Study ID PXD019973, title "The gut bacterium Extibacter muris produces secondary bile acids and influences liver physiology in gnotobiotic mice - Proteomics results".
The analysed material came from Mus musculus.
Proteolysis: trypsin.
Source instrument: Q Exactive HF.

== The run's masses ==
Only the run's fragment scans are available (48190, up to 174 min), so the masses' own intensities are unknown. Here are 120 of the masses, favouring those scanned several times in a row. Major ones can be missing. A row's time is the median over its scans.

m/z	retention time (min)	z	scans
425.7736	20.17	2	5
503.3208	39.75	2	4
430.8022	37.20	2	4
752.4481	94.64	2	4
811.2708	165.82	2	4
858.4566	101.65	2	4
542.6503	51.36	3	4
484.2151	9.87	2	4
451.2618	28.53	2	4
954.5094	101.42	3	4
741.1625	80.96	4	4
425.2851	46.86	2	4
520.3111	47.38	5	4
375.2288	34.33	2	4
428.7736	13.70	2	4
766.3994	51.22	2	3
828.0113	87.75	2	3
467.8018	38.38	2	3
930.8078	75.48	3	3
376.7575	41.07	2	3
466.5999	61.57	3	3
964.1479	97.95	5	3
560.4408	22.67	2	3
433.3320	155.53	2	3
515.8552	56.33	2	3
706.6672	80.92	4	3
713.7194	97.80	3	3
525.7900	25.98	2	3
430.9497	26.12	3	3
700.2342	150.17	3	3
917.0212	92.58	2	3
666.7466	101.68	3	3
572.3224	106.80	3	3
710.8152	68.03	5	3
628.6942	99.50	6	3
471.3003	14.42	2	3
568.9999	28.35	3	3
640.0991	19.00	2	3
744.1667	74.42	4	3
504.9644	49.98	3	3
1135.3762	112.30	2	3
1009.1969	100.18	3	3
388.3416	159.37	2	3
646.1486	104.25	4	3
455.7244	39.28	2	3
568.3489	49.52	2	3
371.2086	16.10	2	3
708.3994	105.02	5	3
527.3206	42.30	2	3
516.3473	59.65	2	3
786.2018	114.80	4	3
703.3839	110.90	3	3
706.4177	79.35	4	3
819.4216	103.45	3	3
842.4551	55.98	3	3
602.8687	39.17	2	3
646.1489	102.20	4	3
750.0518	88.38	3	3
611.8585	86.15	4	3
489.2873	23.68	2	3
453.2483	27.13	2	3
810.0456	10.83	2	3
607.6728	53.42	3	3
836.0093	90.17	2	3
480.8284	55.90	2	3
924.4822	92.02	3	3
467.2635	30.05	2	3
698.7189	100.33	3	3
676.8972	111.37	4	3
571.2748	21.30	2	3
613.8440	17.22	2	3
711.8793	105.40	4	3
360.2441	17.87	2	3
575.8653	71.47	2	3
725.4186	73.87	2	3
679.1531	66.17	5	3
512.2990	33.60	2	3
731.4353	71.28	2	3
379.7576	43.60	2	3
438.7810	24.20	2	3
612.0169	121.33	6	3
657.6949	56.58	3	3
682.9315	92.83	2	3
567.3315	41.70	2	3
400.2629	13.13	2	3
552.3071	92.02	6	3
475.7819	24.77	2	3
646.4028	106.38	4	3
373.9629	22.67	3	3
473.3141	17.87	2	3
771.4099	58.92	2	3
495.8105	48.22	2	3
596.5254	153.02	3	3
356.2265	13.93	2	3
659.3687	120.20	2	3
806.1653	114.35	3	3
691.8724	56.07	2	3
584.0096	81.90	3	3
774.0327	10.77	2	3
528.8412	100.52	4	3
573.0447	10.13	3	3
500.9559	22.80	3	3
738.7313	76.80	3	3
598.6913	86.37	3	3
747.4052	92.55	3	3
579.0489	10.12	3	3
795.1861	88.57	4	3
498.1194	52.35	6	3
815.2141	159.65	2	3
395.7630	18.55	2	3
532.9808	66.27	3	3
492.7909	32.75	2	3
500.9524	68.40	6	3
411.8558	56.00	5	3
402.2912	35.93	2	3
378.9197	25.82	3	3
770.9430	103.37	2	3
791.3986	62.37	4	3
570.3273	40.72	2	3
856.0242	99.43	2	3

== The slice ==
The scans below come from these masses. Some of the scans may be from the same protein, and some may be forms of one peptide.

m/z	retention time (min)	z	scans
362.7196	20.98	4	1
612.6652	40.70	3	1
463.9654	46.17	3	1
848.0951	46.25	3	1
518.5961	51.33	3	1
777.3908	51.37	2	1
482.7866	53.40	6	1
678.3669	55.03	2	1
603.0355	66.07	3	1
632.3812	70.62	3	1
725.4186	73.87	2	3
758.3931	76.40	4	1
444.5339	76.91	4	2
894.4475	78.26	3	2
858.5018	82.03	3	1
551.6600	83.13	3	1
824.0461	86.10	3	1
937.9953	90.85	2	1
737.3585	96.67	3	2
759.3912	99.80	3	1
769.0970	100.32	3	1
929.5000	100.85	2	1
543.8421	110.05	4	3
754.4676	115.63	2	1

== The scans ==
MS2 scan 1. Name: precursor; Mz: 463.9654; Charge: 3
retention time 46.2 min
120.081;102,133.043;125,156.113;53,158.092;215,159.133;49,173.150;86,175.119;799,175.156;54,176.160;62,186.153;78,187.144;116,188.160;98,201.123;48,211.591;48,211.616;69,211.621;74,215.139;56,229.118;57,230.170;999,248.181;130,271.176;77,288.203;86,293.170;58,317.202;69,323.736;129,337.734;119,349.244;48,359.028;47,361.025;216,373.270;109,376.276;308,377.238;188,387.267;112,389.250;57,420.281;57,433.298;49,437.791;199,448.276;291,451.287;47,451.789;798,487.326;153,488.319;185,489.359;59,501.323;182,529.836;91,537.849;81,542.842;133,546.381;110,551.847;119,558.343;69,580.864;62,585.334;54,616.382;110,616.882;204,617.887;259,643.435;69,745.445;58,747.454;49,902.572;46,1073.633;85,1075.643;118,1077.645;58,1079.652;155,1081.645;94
Peptide: (tmt)-SK(tmt)VEVTLR - secure, 99%
Source protein: H-2 class I histocompatibility antigen, D-K alpha chain (H2-D1, P14426)
Fragment ions: 175.119 = y1; 288.203 = y2; 389.250 = y3; 488.319 = y4; 317.202 = b1; 337.734 = b2++; 387.267 = b3++; 902.572 = b4; 451.789 = b4++; 501.323 = b5++; 551.847 = b6++; 158.092 = y1-NH3; 271.176 = y2-NH3; 542.842 = b6-H2O++; 230.170 = intact tag

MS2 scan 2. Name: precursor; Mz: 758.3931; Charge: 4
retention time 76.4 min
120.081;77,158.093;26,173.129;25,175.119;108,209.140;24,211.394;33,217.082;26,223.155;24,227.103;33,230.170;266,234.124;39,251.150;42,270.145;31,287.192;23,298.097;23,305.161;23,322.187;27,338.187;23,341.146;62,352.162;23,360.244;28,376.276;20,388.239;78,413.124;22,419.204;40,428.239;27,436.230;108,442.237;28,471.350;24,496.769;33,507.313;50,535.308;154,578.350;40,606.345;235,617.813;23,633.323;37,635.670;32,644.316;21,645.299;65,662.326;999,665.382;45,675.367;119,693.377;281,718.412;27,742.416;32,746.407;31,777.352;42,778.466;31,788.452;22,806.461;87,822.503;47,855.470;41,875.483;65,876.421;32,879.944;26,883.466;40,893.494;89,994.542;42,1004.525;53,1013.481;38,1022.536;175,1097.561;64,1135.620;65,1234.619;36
Peptide: (tmt)-GTFASLSELHC(cam)DK(tmt)LHVDPENFR - secure, 99%
Source protein: Hemoglobin subunit beta-1 (Hbb-b1, P02088) (or a close relative)
Fragment ions: 175.119 = y1; 322.187 = y2; 436.230 = y3; 662.326 = y5; 777.352 = y6; 876.421 = y7; 1013.481 = y8; 742.416 = y10++; 879.944 = y12++; 287.192 = b1; 388.239 = b2; 535.308 = b3; 606.345 = b4; 693.377 = b5; 806.461 = b6; 893.494 = b7; 1022.536 = b8; 1135.620 = b9; 635.670 = b13+++; 158.093 = y1-NH3; 305.161 = y2-NH3; 419.204 = y3-NH3; 644.316 = y5-H2O; 645.299 = y5-NH3; 675.367 = b5-H2O; 788.452 = b6-H2O; 875.483 = b7-H2O; 1004.525 = b8-H2O; 360.244 = a2; 507.313 = a3; 578.350 = a4; 665.382 = a5; 778.466 = a6; 994.542 = a8; 217.082 = int. SE; 223.155 = int. LH-CO; 227.103 = int. PE; 251.150 = int. LH; 298.097 = int. HC(cam); 341.146 = int. PEN; 352.162 = int. HVD; 413.124 = int. HC(cam)D; 471.350 = int. K(tmt)L; 633.323 = int. C(cam)DK(tmt); 746.407 = int. C(cam)DK(tmt)L; 120.081 = F immonium; 230.170 = intact tag

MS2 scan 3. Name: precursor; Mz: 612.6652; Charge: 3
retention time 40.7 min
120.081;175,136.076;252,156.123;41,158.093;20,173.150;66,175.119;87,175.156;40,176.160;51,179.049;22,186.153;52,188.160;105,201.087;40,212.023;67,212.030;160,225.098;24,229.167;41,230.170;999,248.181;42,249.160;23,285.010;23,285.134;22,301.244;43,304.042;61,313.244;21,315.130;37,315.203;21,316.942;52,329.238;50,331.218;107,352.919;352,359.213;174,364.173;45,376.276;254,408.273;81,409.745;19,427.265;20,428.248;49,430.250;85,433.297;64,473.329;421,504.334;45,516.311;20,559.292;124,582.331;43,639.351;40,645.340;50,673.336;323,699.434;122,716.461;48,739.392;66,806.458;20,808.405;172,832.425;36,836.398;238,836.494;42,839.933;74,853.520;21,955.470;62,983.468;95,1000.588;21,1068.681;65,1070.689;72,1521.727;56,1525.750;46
Peptide: (tmt)-EAENYFHSRPK(tmt) - secure, 99%
Source protein: Pyridoxine-5'-phosphate oxidase (Pnpo, Q91XF0)
Fragment ions: 376.276 = y1; 473.329 = y2; 716.461 = y4; 853.520 = y5; 427.265 = y5++; 1000.588 = y6; 582.331 = y7++; 639.351 = y8++; 739.392 = y10++; 359.213 = b1; 430.250 = b2; 559.292 = b3; 673.336 = b4; 836.398 = b5; 983.468 = b6; 699.434 = y4-NH3; 836.494 = y5-NH3; 331.218 = a1; 645.340 = a4; 808.405 = a5; 955.470 = a6; 201.087 = int. AE; 225.098 = int. HS; 285.134 = int. FH; 315.130 = int. AEN; 120.081 = F immonium; 136.076 = Y immonium; 230.170 = intact tag

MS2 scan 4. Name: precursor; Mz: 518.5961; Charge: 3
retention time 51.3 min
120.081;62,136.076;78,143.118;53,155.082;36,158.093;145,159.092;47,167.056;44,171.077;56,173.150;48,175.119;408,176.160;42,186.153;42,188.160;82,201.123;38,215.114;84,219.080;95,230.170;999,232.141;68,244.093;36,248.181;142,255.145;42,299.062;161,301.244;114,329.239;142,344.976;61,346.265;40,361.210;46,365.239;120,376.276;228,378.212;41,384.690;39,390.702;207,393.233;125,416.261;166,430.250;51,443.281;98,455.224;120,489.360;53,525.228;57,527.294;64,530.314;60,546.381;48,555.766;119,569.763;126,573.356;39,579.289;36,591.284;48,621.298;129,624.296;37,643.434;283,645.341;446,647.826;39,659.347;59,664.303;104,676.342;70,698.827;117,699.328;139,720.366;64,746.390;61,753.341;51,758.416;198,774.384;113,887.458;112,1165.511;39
Peptide: not identified

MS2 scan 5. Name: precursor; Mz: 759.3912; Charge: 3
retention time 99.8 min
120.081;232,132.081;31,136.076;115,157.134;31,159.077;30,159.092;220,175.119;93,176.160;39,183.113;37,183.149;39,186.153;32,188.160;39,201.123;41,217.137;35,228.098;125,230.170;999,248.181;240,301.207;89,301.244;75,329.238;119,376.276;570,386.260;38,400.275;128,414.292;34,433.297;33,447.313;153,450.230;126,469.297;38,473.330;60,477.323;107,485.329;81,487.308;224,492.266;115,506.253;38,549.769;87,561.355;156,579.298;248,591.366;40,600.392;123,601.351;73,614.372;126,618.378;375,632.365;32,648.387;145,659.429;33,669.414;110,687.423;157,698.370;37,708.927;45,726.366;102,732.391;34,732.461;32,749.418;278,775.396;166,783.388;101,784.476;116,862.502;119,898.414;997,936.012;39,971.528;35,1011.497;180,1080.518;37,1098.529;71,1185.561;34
Peptide: (tmt)-FDSFGDLSSASAIMGNAK(tmt) - secure, 99%
Source protein: Hemoglobin subunit beta-1 (Hbb-b1, P02088) (or a close relative)
Fragment ions: 376.276 = y1; 447.313 = y2; 561.355 = y3; 618.378 = y4; 749.418 = y5; 862.502 = y6; 492.266 = b2; 579.298 = b3; 726.366 = b4; 783.388 = b5; 898.414 = b6; 1011.497 = b7; 1098.529 = b8; 1185.561 = b9; 601.351 = y4-NH3; 732.391 = y5-NH3; 1080.518 = b8-H2O; 698.370 = a4; 159.077 = int. SA; 183.113 = int. LS-H2O; 201.123 = int. LS; 120.081 = F immonium; 230.170 = intact tag

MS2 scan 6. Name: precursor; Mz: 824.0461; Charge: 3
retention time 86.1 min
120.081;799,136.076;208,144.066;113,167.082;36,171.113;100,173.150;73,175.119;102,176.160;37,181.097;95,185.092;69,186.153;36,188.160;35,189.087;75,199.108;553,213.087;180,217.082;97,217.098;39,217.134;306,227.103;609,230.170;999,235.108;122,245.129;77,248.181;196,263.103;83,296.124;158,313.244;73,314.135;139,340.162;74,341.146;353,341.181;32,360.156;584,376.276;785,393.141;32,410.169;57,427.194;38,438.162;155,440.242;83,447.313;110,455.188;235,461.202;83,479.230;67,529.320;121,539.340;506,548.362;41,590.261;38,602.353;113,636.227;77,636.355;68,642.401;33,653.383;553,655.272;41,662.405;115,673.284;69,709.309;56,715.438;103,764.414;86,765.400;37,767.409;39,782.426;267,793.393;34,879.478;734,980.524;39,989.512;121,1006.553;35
Peptide: DTPENNPDTPFDFTPENYK(tmt) - probable, 90%
Source protein: NADH dehydrogenase [ubiquinone] flavoprotein 2, mitochondrial (Ndufv2, Q9D6J6)
Fragment ions: 376.276 = y1; 539.340 = y2; 653.383 = y3; 782.426 = y4; 879.478 = y5; 440.242 = y5++; 980.524 = y6; 217.082 = b2; 314.135 = b3; 636.355 = y3-NH3; 764.414 = y4-H2O; 765.400 = y4-NH3; 296.124 = b3-H2O; 189.087 = a2; 171.113 = int. TP-CO; 181.097 = int. TP-H2O; 185.092 = int. PD-CO; 199.108 = int. TP; 213.087 = int. PD; 217.134 = int. PF-CO; 227.103 = int. PE; 235.108 = int. FD-CO; 245.129 = int. PF; 263.103 = int. FD; 341.146 = int. PEN; 360.156 = int. PFD; 410.169 = int. FDF; 455.188 = int. PENN; 461.202 = int. DTPF; 673.284 = int. PDTPFD; 120.081 = F immonium; 136.076 = Y immonium; 230.170 = intact tag

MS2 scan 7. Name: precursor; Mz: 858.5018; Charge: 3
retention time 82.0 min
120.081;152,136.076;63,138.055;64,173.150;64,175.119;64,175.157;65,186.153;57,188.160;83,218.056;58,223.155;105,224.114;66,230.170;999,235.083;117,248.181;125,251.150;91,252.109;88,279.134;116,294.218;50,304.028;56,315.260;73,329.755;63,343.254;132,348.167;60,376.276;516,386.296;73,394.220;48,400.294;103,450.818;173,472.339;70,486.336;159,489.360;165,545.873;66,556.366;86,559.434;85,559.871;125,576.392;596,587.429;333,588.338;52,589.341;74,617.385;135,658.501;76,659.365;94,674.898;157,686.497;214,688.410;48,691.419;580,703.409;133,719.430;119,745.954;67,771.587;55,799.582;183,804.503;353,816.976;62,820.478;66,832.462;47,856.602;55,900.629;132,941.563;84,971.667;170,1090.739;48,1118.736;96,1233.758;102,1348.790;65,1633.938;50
Peptide: (tmt)-K(tmt)VITAFN(deam)DGLNHLDSLK(tmt) - secure, 99%
Source protein: Hemoglobin subunit beta-1 (Hbb-b1, P02088) (or a close relative)
Fragment ions: 376.276 = y1; 489.360 = y2; 576.392 = y3; 691.419 = y4; 804.503 = y5; 941.563 = y6; 587.429 = b1; 294.218 = b1++; 686.497 = b2; 799.582 = b3; 400.294 = b3++; 900.629 = b4; 450.818 = b4++; 971.667 = b5; 486.336 = b5++; 1118.736 = b6; 559.871 = b6++; 1233.758 = b7; 617.385 = b7++; 1348.790 = b8; 674.898 = b8++; 703.409 = b9++; 816.976 = b11++; 472.339 = y2-NH3; 559.434 = a1; 658.501 = a2; 771.587 = a3; 1090.739 = a6; 223.155 = int. HL-CO; 224.114 = int. NH-CO; 251.150 = int. HL; 252.109 = int. NH; 120.081 = F immonium; 230.170 = intact tag

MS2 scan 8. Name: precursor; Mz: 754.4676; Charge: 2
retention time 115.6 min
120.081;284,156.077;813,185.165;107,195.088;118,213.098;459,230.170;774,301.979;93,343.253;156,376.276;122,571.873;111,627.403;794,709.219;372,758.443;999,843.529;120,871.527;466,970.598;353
Peptide: (tmt)-LLGNMIVIVLGH - secure, 99%
Source protein: Hemoglobin subunit beta-1 (Hbb-b1, P02088) (or a close relative)
Fragment ions: 156.077 = y1; 213.098 = y2; 343.253 = b1; 627.403 = b4; 758.443 = b5; 871.527 = b6; 970.598 = b7; 195.088 = y2-H2O; 843.529 = a6; 230.170 = intact tag

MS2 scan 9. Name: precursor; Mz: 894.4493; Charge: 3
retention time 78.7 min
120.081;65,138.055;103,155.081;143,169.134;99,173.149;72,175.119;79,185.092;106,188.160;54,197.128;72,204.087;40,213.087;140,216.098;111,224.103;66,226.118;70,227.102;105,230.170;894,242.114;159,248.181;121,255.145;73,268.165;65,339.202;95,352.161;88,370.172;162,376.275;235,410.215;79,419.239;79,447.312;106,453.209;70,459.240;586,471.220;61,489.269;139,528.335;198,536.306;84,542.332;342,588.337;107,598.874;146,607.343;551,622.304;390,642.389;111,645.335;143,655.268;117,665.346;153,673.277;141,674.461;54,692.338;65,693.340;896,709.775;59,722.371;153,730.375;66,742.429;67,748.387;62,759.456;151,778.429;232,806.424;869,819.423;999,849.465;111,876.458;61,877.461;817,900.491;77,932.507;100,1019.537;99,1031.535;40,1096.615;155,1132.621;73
Peptide: (tmt)-GGDYALAPGSQTSDLSLPDC(cam)K(tmt)A - probable, 90%
Source protein: a variant or close relative of H-2 class I histocompatibility antigen, D-K alpha chain (H2-D1, P14426)
Fragment ions: 447.312 = y2; 607.343 = y3; 722.371 = y4; 819.423 = y5; 410.215 = y5++; 932.507 = y6; 1019.537 = y7; 1132.621 = y8; 459.240 = b3; 622.304 = b4; 693.340 = b5; 806.424 = b6; 877.461 = b7; 1031.535 = b9; 665.346 = a5; 778.429 = a6; 849.465 = a7; 155.081 = int. PG; 185.092 = int. PD-CO; 213.087 = int. PD; 216.098 = int. SQ; 224.103 = int. PGS-H2O; 226.118 = int. APG; 242.114 = int. PGS; 339.202 = int. LAPG; 370.172 = int. PGSQ; 471.220 = int. PGSQT; 730.375 = int. PDC(cam)K(tmt); 230.170 = intact tag

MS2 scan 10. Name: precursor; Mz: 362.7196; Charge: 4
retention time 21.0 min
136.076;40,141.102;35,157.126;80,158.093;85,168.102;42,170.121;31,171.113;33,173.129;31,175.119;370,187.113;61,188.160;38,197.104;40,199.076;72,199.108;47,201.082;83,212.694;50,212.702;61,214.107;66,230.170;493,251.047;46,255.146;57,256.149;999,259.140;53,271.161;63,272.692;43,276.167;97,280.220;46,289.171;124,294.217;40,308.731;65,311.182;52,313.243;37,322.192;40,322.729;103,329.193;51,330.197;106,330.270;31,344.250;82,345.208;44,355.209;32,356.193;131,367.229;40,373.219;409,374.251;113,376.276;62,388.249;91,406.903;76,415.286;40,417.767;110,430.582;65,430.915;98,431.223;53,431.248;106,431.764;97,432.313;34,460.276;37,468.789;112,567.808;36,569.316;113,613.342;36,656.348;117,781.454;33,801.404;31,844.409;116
Peptide: (tmt)-K(tmt)GMSGRPTR - secure, 99%
Source protein: Cytosol aminopeptidase (Lap3, Q9CPY7)
Fragment ions: 175.119 = y1; 276.167 = y2; 373.219 = y3; 187.113 = y3++; 431.223 = y8++; 294.217 = b1++; 322.729 = b2++; 388.249 = b3++; 431.764 = b4++; 460.276 = b5++; 158.093 = y1-NH3; 259.140 = y2-NH3; 355.209 = y3-H2O; 356.193 = y3-NH3; 569.316 = y5-NH3; 656.348 = y6-NH3; 844.409 = y8-NH3; 311.182 = int. GRP; 230.170 = intact tag

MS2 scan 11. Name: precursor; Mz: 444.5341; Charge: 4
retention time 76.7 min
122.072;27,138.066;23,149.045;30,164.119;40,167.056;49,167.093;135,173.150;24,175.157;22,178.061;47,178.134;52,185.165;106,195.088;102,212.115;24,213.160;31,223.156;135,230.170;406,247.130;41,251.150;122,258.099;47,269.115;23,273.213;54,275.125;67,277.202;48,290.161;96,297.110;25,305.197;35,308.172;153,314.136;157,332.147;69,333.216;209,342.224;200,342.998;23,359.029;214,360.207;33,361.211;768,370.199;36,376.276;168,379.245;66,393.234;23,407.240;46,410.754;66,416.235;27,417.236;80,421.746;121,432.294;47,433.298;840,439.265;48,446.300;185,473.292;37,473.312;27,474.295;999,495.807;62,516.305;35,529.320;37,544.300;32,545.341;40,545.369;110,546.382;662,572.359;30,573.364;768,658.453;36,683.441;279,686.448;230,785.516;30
Peptide: (tmt)-MIVIVLGHHLGK(tmt) - secure, 99%
Source protein: Hemoglobin subunit beta-1 (Hbb-b1, P02088) (or a close relative)
Fragment ions: 376.276 = y1; 433.298 = y2; 546.382 = y3; 683.441 = y4; 342.224 = y4++; 410.754 = y5++; 439.265 = y6++; 495.807 = y7++; 545.341 = y8++; 361.211 = b1; 474.295 = b2; 573.364 = b3; 686.448 = b4; 785.516 = b5; 333.216 = a1; 446.300 = a2; 545.369 = a3; 658.453 = a4; 167.093 = int. GH-CO; 185.165 = int. IV-CO; 195.088 = int. GH; 213.160 = int. IV; 223.156 = int. HL-CO; 247.130 = int. HH-CO; 251.150 = int. HL; 275.125 = int. HH; 308.172 = int. LGH; 332.147 = int. GHH; 407.240 = int. VLGH; 230.170 = intact tag

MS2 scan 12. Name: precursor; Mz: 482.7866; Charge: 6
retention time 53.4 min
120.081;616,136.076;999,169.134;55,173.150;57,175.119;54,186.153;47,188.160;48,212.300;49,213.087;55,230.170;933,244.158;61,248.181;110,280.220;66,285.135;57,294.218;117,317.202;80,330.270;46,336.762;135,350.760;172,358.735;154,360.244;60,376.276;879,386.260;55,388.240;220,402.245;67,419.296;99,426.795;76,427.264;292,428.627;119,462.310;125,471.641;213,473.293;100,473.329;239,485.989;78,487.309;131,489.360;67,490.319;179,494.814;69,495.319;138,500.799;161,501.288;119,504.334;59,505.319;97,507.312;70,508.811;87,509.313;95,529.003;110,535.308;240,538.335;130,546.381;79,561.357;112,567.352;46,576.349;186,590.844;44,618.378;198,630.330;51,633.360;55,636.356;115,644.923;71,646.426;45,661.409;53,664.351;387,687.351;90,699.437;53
Peptide: (tmt)-K(tmt)LPEK(tmt)EAENYFHSRPK(tmt) via the M+2 peak - secure, 98%
Source protein: Pyridoxine-5'-phosphate oxidase (Pnpo, Q91XF0)
Fragment ions: 376.276 = y1; 473.329 = y2; 358.735 = y4++; 427.264 = y5++; 500.799 = y6++; 294.218 = b1++; 350.760 = b2++; 428.627 = b5+++; 471.641 = b6+++; 495.319 = b7+++; 538.335 = b8+++; 576.349 = b9+++; 699.437 = y4-NH3; 285.135 = int. FH; 487.309 = int. EK(tmt); 120.081 = F immonium; 136.076 = Y immonium; 230.170 = intact tag

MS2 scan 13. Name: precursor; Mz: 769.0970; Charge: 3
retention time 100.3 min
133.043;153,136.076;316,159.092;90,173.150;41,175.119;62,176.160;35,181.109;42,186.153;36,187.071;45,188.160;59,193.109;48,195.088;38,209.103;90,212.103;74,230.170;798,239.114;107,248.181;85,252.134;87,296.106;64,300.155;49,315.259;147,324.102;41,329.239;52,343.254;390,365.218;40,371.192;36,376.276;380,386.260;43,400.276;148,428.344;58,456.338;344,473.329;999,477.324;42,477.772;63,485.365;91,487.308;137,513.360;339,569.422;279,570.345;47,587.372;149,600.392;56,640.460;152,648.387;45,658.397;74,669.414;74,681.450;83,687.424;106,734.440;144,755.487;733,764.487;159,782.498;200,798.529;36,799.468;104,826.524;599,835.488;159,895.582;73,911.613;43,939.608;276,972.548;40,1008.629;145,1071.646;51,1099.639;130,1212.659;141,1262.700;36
Peptide: (tmt)-LILADALC(cam)YAHTFNPK(tmt) - secure, 99%
Source protein: Cytosol aminopeptidase (Lap3, Q9CPY7)
Fragment ions: 376.276 = y1; 473.329 = y2; 587.372 = y3; 734.440 = y4; 835.488 = y5; 972.548 = y6; 343.254 = b1; 456.338 = b2; 569.422 = b3; 640.460 = b4; 755.487 = b5; 826.524 = b6; 939.608 = b7; 1099.639 = b8; 1262.700 = b9; 570.345 = y3-NH3; 477.772 = y6-H2O++; 315.259 = a1; 428.344 = a2; 798.529 = a6; 911.613 = a7; 1071.646 = a8; 181.109 = int. AH-CO; 187.071 = int. AD; 209.103 = int. AH; 212.103 = int. NP; 239.114 = int. HT; 296.106 = int. C(cam)Y-CO; 300.155 = int. LAD; 324.102 = int. C(cam)Y; 371.192 = int. LADA; 133.043 = C(cam) immonium; 136.076 = Y immonium; 230.170 = intact tag

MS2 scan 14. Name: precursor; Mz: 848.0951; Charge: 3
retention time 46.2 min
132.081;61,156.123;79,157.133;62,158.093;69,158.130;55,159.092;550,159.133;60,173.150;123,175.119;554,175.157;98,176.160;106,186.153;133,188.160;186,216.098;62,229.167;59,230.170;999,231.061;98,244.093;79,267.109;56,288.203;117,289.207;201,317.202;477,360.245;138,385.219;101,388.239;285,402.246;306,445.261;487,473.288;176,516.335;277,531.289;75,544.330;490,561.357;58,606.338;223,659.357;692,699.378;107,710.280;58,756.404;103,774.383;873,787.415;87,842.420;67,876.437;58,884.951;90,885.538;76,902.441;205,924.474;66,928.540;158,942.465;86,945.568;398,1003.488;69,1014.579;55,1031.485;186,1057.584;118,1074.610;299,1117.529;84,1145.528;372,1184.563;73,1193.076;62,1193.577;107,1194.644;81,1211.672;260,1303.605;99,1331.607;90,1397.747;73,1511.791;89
Peptide: (tmt)-SAGVDDQENWHEGK(tmt)ENIR - secure, 99%
Source protein: Cytosol aminopeptidase (Lap3, Q9CPY7)
Fragment ions: 175.119 = y1; 288.203 = y2; 402.246 = y3; 531.289 = y4; 945.568 = y6; 473.288 = y6++; 1074.610 = y7; 1211.672 = y8; 606.338 = y8++; 1397.747 = y9; 699.378 = y9++; 1511.791 = y10; 756.404 = y10++; 884.951 = y12++; 942.465 = y13++; 317.202 = b1; 388.239 = b2; 445.261 = b3; 544.330 = b4; 659.357 = b5; 774.383 = b6; 902.441 = b7; 1031.485 = b8; 1145.528 = b9; 1331.607 = b10; 158.093 = y1-NH3; 385.219 = y3-NH3; 928.540 = y6-NH3; 1057.584 = y7-NH3; 1194.644 = y8-NH3; 876.437 = y12-NH3++; 289.207 = a1; 360.245 = a2; 516.335 = a4; 1003.488 = a8; 1117.529 = a9; 1303.605 = a10; 842.420 = p-NH3+++; 216.098 = int. DQ-CO; 231.061 = int. DD; 244.093 = int. DQ; 267.109 = int. HE; 159.092 = W immonium; 230.170 = intact tag

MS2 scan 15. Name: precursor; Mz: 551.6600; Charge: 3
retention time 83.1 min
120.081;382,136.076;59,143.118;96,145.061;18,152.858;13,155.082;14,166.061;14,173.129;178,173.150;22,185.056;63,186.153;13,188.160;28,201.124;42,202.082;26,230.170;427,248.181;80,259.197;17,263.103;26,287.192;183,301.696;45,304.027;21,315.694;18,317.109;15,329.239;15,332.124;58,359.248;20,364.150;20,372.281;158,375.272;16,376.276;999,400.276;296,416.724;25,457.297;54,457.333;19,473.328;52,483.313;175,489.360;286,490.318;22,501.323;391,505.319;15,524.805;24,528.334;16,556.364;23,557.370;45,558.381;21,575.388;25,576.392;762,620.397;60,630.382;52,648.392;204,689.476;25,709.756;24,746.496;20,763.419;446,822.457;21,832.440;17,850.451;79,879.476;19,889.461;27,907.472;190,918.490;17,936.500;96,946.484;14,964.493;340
Peptide: (tmt)-GITFDSGGISIK(tmt) - secure, 99%
Source protein: Cytosol aminopeptidase (Lap3, Q9CPY7)
Fragment ions: 376.276 = y1; 489.360 = y2; 576.392 = y3; 689.476 = y4; 746.496 = y5; 287.192 = b1; 400.276 = b2; 501.323 = b3; 648.392 = b4; 763.419 = b5; 850.451 = b6; 907.472 = b7; 964.493 = b8; 359.248 = y1-NH3; 558.381 = y3-H2O; 483.313 = b3-H2O; 630.382 = b4-H2O; 832.440 = b6-H2O; 889.461 = b7-H2O; 946.484 = b8-H2O; 259.197 = a1; 372.281 = a2; 473.328 = a3; 620.397 = a4; 822.457 = a6; 879.476 = a7; 936.500 = a8; 145.061 = int. SG; 173.129 = int. IS-CO; 201.124 = int. IS; 202.082 = int. SGG; 263.103 = int. FD; 317.109 = int. DSGG; 364.150 = int. TFD; 120.081 = F immonium; 230.170 = intact tag

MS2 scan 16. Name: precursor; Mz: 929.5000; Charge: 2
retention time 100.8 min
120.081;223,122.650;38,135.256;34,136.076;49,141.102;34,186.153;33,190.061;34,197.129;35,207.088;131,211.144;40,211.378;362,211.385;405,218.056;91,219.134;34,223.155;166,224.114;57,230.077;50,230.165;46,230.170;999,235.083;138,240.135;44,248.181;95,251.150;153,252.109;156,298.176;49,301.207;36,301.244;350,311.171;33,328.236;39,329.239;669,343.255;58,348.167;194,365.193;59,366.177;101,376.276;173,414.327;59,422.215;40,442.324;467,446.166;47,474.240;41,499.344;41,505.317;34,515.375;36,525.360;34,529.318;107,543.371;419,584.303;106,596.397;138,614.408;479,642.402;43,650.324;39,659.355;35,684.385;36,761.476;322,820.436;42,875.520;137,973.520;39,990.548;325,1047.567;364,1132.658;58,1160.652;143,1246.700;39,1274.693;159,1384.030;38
Peptide: (tmt)-VITAFNDGLNHLDSL - secure, 99%
Source protein: Hemoglobin subunit beta-1 (Hbb-b1, P02088) (or a close relative)
Fragment ions: 219.134 = y2; 584.303 = y5; 329.239 = b1; 442.324 = b2; 543.371 = b3; 614.408 = b4; 761.476 = b5; 875.520 = b6; 990.548 = b7; 1047.567 = b8; 1160.652 = b9; 1274.693 = b10; 820.436 = b13++; 525.360 = b3-H2O; 596.397 = b4-H2O; 973.520 = b7-NH3; 301.244 = a1; 414.327 = a2; 515.375 = a3; 1132.658 = a9; 1246.700 = a10; 223.155 = int. HL-CO; 224.114 = int. NH-CO; 230.077 = int. ND; 251.150 = int. HL; 252.109 = int. NH; 365.193 = int. LNH; 366.177 = int. HLD; 422.215 = int. GLNH; 120.081 = F immonium; 230.170 = intact tag

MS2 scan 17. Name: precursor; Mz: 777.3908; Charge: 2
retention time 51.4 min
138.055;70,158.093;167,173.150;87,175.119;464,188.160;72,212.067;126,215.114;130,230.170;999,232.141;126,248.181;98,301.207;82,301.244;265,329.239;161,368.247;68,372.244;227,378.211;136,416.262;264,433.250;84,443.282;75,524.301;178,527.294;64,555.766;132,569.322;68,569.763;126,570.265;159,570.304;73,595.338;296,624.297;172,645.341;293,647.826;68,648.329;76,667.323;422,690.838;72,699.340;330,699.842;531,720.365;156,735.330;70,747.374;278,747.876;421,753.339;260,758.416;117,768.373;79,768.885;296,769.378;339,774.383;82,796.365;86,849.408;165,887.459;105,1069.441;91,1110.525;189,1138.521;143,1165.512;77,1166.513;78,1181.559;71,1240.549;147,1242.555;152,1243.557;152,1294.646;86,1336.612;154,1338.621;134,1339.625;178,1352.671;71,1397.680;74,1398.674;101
Peptide: (tmt)-VNSDEVGGEALGR plus a sodium ion in place of a proton (+21.982 Da), site not determined - probable, 90%
Source protein: Hemoglobin subunit beta-1 (Hbb-b1, P02088) (or a close relative)
Fragment ions: 175.119 = y1; 232.141 = y2; 416.262 = y4; 758.416 = y8; 887.459 = y9; 329.239 = b1; 443.282 = b2; 667.323 = b4; 796.365 = b5; 1138.521 = b9; 158.093 = y1-NH3; 215.114 = y2-NH3; 527.294 = y5-H2O; 301.244 = a1; 768.373 = a5; 1110.525 = a9; 768.885 = p-NH3++; 230.170 = intact tag

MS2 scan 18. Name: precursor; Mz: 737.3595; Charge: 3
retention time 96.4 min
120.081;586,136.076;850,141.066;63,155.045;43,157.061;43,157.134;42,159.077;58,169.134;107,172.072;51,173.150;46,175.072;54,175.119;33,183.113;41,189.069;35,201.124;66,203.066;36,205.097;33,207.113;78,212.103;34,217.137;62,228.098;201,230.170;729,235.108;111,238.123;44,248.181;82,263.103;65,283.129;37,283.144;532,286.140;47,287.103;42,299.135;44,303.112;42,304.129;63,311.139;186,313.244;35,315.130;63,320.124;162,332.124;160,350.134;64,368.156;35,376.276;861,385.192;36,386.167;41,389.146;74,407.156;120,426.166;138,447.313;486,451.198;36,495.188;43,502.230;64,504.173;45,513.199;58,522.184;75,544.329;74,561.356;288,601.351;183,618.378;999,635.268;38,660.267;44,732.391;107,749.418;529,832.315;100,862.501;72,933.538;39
Relative to scan 5, this peptide measures about 66.10 Da lighter. The peaks in common include scan 5's y1, y2, y3, y4, y5 and y6. Moved by the same mass: scan 5's b2 to 426.166 (b3 here), b3 to 513.199 (b4 here), b4 to 660.267 (b5 here), b6 to 832.315 (b7 here).
Peptide: YFDSFGDLSSASAIMGNAK(tmt) - secure, 99%
Source protein: Hemoglobin subunit beta-1 (Hbb-b1, P02088) (or a close relative)
Fragment ions: 376.276 = y1; 447.313 = y2; 561.356 = y3; 618.378 = y4; 749.418 = y5; 862.501 = y6; 933.538 = y7; 311.139 = b2; 426.166 = b3; 513.199 = b4; 660.267 = b5; 832.315 = b7; 544.329 = y3-NH3; 601.351 = y4-NH3; 732.391 = y5-NH3; 495.188 = b4-H2O; 283.144 = a2; 141.066 = int. SA-H2O; 157.061 = int. SS-H2O; 159.077 = int. SA; 172.072 = int. GN; 175.072 = int. SS; 183.113 = int. LS-H2O; 189.069 = int. MG; 201.124 = int. LS; 203.066 = int. DS; 205.097 = int. FG; 207.113 = int. SF-CO; 235.108 = int. SF; 263.103 = int. FD; 286.140 = int. GDL; 303.112 = int. MGN; 320.124 = int. FGD; 332.124 = int. FDS-H2O; 350.134 = int. FDS; 407.156 = int. DSFG; 120.081 = F immonium; 136.076 = Y immonium; 230.170 = intact tag

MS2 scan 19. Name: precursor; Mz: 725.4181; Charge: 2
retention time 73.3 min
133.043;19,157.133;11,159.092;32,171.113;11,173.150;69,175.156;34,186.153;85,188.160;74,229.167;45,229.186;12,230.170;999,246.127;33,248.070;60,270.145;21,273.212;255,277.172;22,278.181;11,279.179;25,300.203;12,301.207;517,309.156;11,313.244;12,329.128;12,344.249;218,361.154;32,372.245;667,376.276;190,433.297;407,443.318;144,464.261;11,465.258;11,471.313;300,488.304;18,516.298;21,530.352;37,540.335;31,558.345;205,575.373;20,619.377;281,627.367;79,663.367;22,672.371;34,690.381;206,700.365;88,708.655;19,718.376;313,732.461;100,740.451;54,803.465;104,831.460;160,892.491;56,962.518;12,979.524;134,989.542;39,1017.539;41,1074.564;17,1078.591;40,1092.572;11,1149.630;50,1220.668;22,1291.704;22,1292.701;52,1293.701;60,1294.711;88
Peptide: (tmt)-AAVSC(cam)LWGK(tmt) - secure, 99%
Source protein: Hemoglobin subunit beta-1 (Hbb-b1, P02088) (or a close relative)
Fragment ions: 376.276 = y1; 433.297 = y2; 619.377 = y3; 732.461 = y4; 892.491 = y5; 979.524 = y6; 1078.591 = y7; 1149.630 = y8; 301.207 = b1; 372.245 = b2; 471.313 = b3; 558.345 = b4; 718.376 = b5; 831.460 = b6; 1017.539 = b7; 1074.564 = b8; 540.335 = b4-H2O; 700.365 = b5-H2O; 273.212 = a1; 344.249 = a2; 443.318 = a3; 530.352 = a4; 690.381 = a5; 803.465 = a6; 989.542 = a7; 171.113 = int. AV; 248.070 = int. SC(cam); 361.154 = int. SC(cam)L; 133.043 = C(cam) immonium; 159.092 = W immonium; 230.170 = intact tag

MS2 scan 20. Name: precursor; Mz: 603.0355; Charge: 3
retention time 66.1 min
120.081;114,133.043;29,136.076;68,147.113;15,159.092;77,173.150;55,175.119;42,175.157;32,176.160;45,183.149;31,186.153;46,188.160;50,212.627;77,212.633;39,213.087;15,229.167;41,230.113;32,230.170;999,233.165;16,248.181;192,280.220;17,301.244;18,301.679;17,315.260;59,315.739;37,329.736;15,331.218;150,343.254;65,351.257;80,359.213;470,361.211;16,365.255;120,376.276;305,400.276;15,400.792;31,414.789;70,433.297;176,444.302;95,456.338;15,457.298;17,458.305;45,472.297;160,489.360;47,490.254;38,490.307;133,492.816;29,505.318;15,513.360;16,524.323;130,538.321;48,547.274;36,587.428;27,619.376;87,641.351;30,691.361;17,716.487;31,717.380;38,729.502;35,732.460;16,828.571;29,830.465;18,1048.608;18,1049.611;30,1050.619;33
Compared with scan 19, the neutral mass is about 357.26 Da heavier. Recurring here: scan 19's y1, y2, y3 and y4. Shifted by that mass: scan 19's b2 to 729.502 (b3 here), b3 to 828.571 (b4 here).
Peptide: (tmt)-K(tmt)AAVSC(cam)LWGK(tmt) - secure, 99%
Source protein: Hemoglobin subunit beta-1 (Hbb-b1, P02088) (or a close relative)
Fragment ions: 376.276 = y1; 433.297 = y2; 619.376 = y3; 732.460 = y4; 587.428 = b1; 329.736 = b2++; 729.502 = b3; 365.255 = b3++; 828.571 = b4; 414.789 = b4++; 458.305 = b5++; 538.321 = b6++; 301.679 = y3-NH3++; 133.043 = C(cam) immonium; 159.092 = W immonium; 230.170 = intact tag

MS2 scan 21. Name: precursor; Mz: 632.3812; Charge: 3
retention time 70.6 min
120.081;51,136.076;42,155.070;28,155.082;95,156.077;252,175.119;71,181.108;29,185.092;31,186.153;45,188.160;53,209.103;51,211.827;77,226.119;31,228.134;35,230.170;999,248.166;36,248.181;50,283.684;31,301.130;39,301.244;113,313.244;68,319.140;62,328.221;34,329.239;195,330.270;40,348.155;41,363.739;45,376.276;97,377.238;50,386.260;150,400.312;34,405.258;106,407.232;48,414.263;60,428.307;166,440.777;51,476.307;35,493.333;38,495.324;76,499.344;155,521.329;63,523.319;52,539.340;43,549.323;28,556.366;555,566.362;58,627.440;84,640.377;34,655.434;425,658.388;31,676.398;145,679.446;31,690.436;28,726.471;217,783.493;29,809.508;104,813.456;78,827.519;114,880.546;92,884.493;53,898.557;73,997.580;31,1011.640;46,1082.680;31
Peptide: (tmt)-VVAGVATALAHK(tmt)YH - secure, 99%
Source protein: Hemoglobin subunit beta-1 (Hbb-b1, P02088) (or a close relative)
Fragment ions: 156.077 = y1; 319.140 = y2; 676.398 = y3; 813.456 = y4; 407.232 = y4++; 884.493 = y5; 997.580 = y6; 329.239 = b1; 428.307 = b2; 499.344 = b3; 556.366 = b4; 655.434 = b5; 726.471 = b6; 827.519 = b7; 898.557 = b8; 1011.640 = b9; 1082.680 = b10; 301.130 = y2-H2O; 658.388 = y3-H2O; 809.508 = b7-H2O; 880.546 = b8-H2O; 301.244 = a1; 400.312 = a2; 627.440 = a5; 181.108 = int. AH-CO; 209.103 = int. AH; 228.134 = int. VAG; 493.333 = int. K(tmt)Y-CO; 495.324 = int. HK(tmt); 521.329 = int. K(tmt)Y; 566.362 = int. AHK(tmt); 679.446 = int. LAHK(tmt); 136.076 = Y immonium; 230.170 = intact tag

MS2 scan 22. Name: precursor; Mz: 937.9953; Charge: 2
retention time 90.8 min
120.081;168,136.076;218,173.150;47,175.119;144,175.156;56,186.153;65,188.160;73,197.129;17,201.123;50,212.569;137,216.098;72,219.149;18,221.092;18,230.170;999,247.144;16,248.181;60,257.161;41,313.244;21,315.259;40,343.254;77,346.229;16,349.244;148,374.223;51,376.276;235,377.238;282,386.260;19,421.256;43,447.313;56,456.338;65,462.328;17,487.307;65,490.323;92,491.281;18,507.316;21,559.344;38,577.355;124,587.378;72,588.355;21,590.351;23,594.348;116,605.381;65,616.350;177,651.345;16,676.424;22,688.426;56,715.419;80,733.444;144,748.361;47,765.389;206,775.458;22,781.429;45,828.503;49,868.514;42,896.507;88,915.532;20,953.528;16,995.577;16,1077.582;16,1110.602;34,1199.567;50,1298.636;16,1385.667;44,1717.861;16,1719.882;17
Peptide: (tmt)-FISVGYVDNTEFVR - secure, 99%
Source protein: H-2 class I histocompatibility antigen, D-K alpha chain (H2-D1, P14426)
Fragment ions: 175.119 = y1; 421.256 = y3; 651.345 = y5; 765.389 = y6; 1199.567 = y10; 1298.636 = y11; 1385.667 = y12; 377.238 = b1; 490.323 = b2; 577.355 = b3; 676.424 = b4; 733.444 = b5; 896.507 = b6; 995.577 = b7; 1110.602 = b8; 257.161 = y2-NH3; 748.361 = y6-NH3; 559.344 = b3-H2O; 349.244 = a1; 462.328 = a2; 868.514 = a6; 120.081 = F immonium; 136.076 = Y immonium; 230.170 = intact tag
Further peaks fit a co-eluting peptide: (tmt)-ILMTSSASGIYGNFGQANYSAAK(tmt) (3+), giving 376.276 = y1; 447.313 = y2; 456.338 = b2; 587.378 = b3; 605.381 = y4; 688.426 = b4; 775.458 = b5; 953.528 = y7; 1077.582 = b9

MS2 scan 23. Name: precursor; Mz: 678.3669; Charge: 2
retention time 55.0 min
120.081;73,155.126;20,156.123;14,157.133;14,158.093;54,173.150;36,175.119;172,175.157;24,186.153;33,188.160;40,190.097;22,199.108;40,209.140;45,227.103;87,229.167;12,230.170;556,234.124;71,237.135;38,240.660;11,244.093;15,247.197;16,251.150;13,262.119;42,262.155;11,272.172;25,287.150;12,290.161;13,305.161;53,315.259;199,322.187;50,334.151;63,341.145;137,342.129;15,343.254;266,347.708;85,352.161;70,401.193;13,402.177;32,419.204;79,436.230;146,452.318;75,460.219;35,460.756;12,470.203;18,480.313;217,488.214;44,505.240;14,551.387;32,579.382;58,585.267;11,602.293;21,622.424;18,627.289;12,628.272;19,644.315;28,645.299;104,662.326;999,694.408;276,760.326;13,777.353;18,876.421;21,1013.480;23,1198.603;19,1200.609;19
Relative to scan 2, the neutral mass is about 1674.82 Da lighter. Shared peaks include that scan's y1, y2, y3, y5, y6, y7 and y8.
Peptide: (tmt)-LHVDPENFR - secure, 99%
Source protein: Hemoglobin subunit beta-1 (Hbb-b1, P02088) (or a close relative)
Fragment ions: 175.119 = y1; 322.187 = y2; 436.230 = y3; 662.326 = y5; 777.353 = y6; 876.421 = y7; 1013.480 = y8; 343.254 = b1; 480.313 = b2; 579.382 = b3; 694.408 = b4; 347.708 = b4++; 460.756 = b6++; 158.093 = y1-NH3; 305.161 = y2-NH3; 419.204 = y3-NH3; 644.315 = y5-H2O; 645.299 = y5-NH3; 760.326 = y6-NH3; 315.259 = a1; 452.318 = a2; 551.387 = a3; 199.108 = int. PE-CO; 209.140 = int. HV-CO; 227.103 = int. PE; 234.124 = int. NF-CO; 237.135 = int. HV; 244.093 = int. EN; 262.119 = int. NF; 341.145 = int. PEN; 342.129 = int. DPE; 352.161 = int. HVD; 488.214 = int. PENF; 120.081 = F immonium; 230.170 = intact tag

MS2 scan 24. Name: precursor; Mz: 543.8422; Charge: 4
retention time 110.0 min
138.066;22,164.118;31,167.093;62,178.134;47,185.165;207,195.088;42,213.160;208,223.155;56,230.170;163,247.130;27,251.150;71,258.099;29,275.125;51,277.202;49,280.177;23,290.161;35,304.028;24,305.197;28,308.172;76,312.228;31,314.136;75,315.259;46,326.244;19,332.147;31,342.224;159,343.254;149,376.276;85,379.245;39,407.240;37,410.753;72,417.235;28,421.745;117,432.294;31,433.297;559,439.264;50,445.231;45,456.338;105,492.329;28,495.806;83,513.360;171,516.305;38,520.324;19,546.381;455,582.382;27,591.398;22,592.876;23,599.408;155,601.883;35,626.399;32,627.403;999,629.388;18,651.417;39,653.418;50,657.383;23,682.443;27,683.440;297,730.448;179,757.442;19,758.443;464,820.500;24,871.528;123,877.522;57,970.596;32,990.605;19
Relative to scan 11, this peptide measures about 397.23 Da heavier. Shared peaks include that scan's y1, y2, y3, y4, y4++, y5++, y6++ and y7++. Shifted by that mass: scan 11's b1 to 758.443 (b5 here), b2 to 871.528 (b6 here), b3 to 970.596 (b7 here).
Peptide: (tmt)-LLGNMIVIVLGHHLGK(tmt) - secure, 99%
Source protein: Hemoglobin subunit beta-1 (Hbb-b1, P02088) (or a close relative)
Fragment ions: 376.276 = y1; 433.297 = y2; 546.381 = y3; 683.440 = y4; 342.224 = y4++; 820.500 = y5; 410.753 = y5++; 877.522 = y6; 439.264 = y6++; 990.605 = y7; 495.806 = y7++; 601.883 = y9++; 651.417 = y10++; 343.254 = b1; 456.338 = b2; 513.360 = b3; 627.403 = b4; 758.443 = b5; 871.528 = b6; 970.596 = b7; 315.259 = a1; 599.408 = a4; 730.448 = a5; 167.093 = int. GH-CO; 185.165 = int. IV-CO; 195.088 = int. GH; 213.160 = int. IV; 223.155 = int. HL-CO; 247.130 = int. HH-CO; 251.150 = int. HL; 275.125 = int. HH; 308.172 = int. LGH; 312.228 = int. VIV; 326.244 = int. IVI; 332.147 = int. GHH; 407.240 = int. VLGH; 445.231 = int. LGHH; 230.170 = intact tag

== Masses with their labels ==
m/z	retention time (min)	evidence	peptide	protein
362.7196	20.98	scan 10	(tmt)-K(tmt)GMSGRPTR	Lap3
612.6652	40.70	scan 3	(tmt)-EAENYFHSRPK(tmt)	Pnpo
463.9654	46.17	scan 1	(tmt)-SK(tmt)VEVTLR	H2-D1
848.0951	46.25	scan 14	(tmt)-SAGVDDQENWHEGK(tmt)ENIR	Lap3
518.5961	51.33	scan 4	not assigned	-
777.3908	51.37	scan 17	(tmt)-VNSDEVGGEALGR plus a sodium ion in place of a proton (+21.982 Da), site not determined	Hbb-b1 (or a close relative)
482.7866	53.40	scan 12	(tmt)-K(tmt)LPEK(tmt)EAENYFHSRPK(tmt) via the M+2 peak	Pnpo
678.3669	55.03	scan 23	(tmt)-LHVDPENFR	Hbb-b1 (or a close relative)
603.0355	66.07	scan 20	(tmt)-K(tmt)AAVSC(cam)LWGK(tmt)	Hbb-b1 (or a close relative)
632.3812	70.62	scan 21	(tmt)-VVAGVATALAHK(tmt)YH	Hbb-b1 (or a close relative)
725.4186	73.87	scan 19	(tmt)-AAVSC(cam)LWGK(tmt)	Hbb-b1 (or a close relative)
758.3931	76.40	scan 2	(tmt)-GTFASLSELHC(cam)DK(tmt)LHVDPENFR	Hbb-b1 (or a close relative)
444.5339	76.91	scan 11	(tmt)-MIVIVLGHHLGK(tmt)	Hbb-b1 (or a close relative)
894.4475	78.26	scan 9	(tmt)-GGDYALAPGSQTSDLSLPDC(cam)K(tmt)A	a variant or close relative of H2-D1
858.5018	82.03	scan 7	(tmt)-K(tmt)VITAFN(deam)DGLNHLDSLK(tmt)	Hbb-b1 (or a close relative)
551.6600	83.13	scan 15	(tmt)-GITFDSGGISIK(tmt)	Lap3
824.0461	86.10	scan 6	DTPENNPDTPFDFTPENYK(tmt)	Ndufv2
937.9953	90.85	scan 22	(tmt)-FISVGYVDNTEFVR	H2-D1
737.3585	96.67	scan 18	YFDSFGDLSSASAIMGNAK(tmt)	Hbb-b1 (or a close relative)
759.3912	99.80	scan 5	(tmt)-FDSFGDLSSASAIMGNAK(tmt)	Hbb-b1 (or a close relative)
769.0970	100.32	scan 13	(tmt)-LILADALC(cam)YAHTFNPK(tmt)	Lap3
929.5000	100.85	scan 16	(tmt)-VITAFNDGLNHLDSL	Hbb-b1 (or a close relative)
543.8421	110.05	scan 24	(tmt)-LLGNMIVIVLGHHLGK(tmt)	Hbb-b1 (or a close relative)
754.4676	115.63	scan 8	(tmt)-LLGNMIVIVLGH	Hbb-b1 (or a close relative)

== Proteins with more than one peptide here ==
- Scans 1, 9 and 22: 3 peptides of H-2 class I histocompatibility antigen, D-K alpha chain (H2-D1, P14426) or of its close relatives.
- Scans 2, 5, 7, 8, 11, 16, 17, 18, 19, 20, 21, 23 and 24: 13 peptides of Hemoglobin subunit beta-1 (Hbb-b1, P02088). These scans cover residues 9-31, 42-60, 67-121 and 134-147 of its 147 residues. 3 of the peptides could also come from a close relative.
- Scans 3 and 12: 2 peptides of Pyridoxine-5'-phosphate oxidase (Pnpo, Q91XF0). These scans cover residues 148-163 of its 261 residues.
- Scans 10, 13, 14 and 15: 4 peptides of Cytosol aminopeptidase (Lap3, Q9CPY7). These scans cover residues 105-122, 283-294, 369-384 and 497-505 of its 519 residues.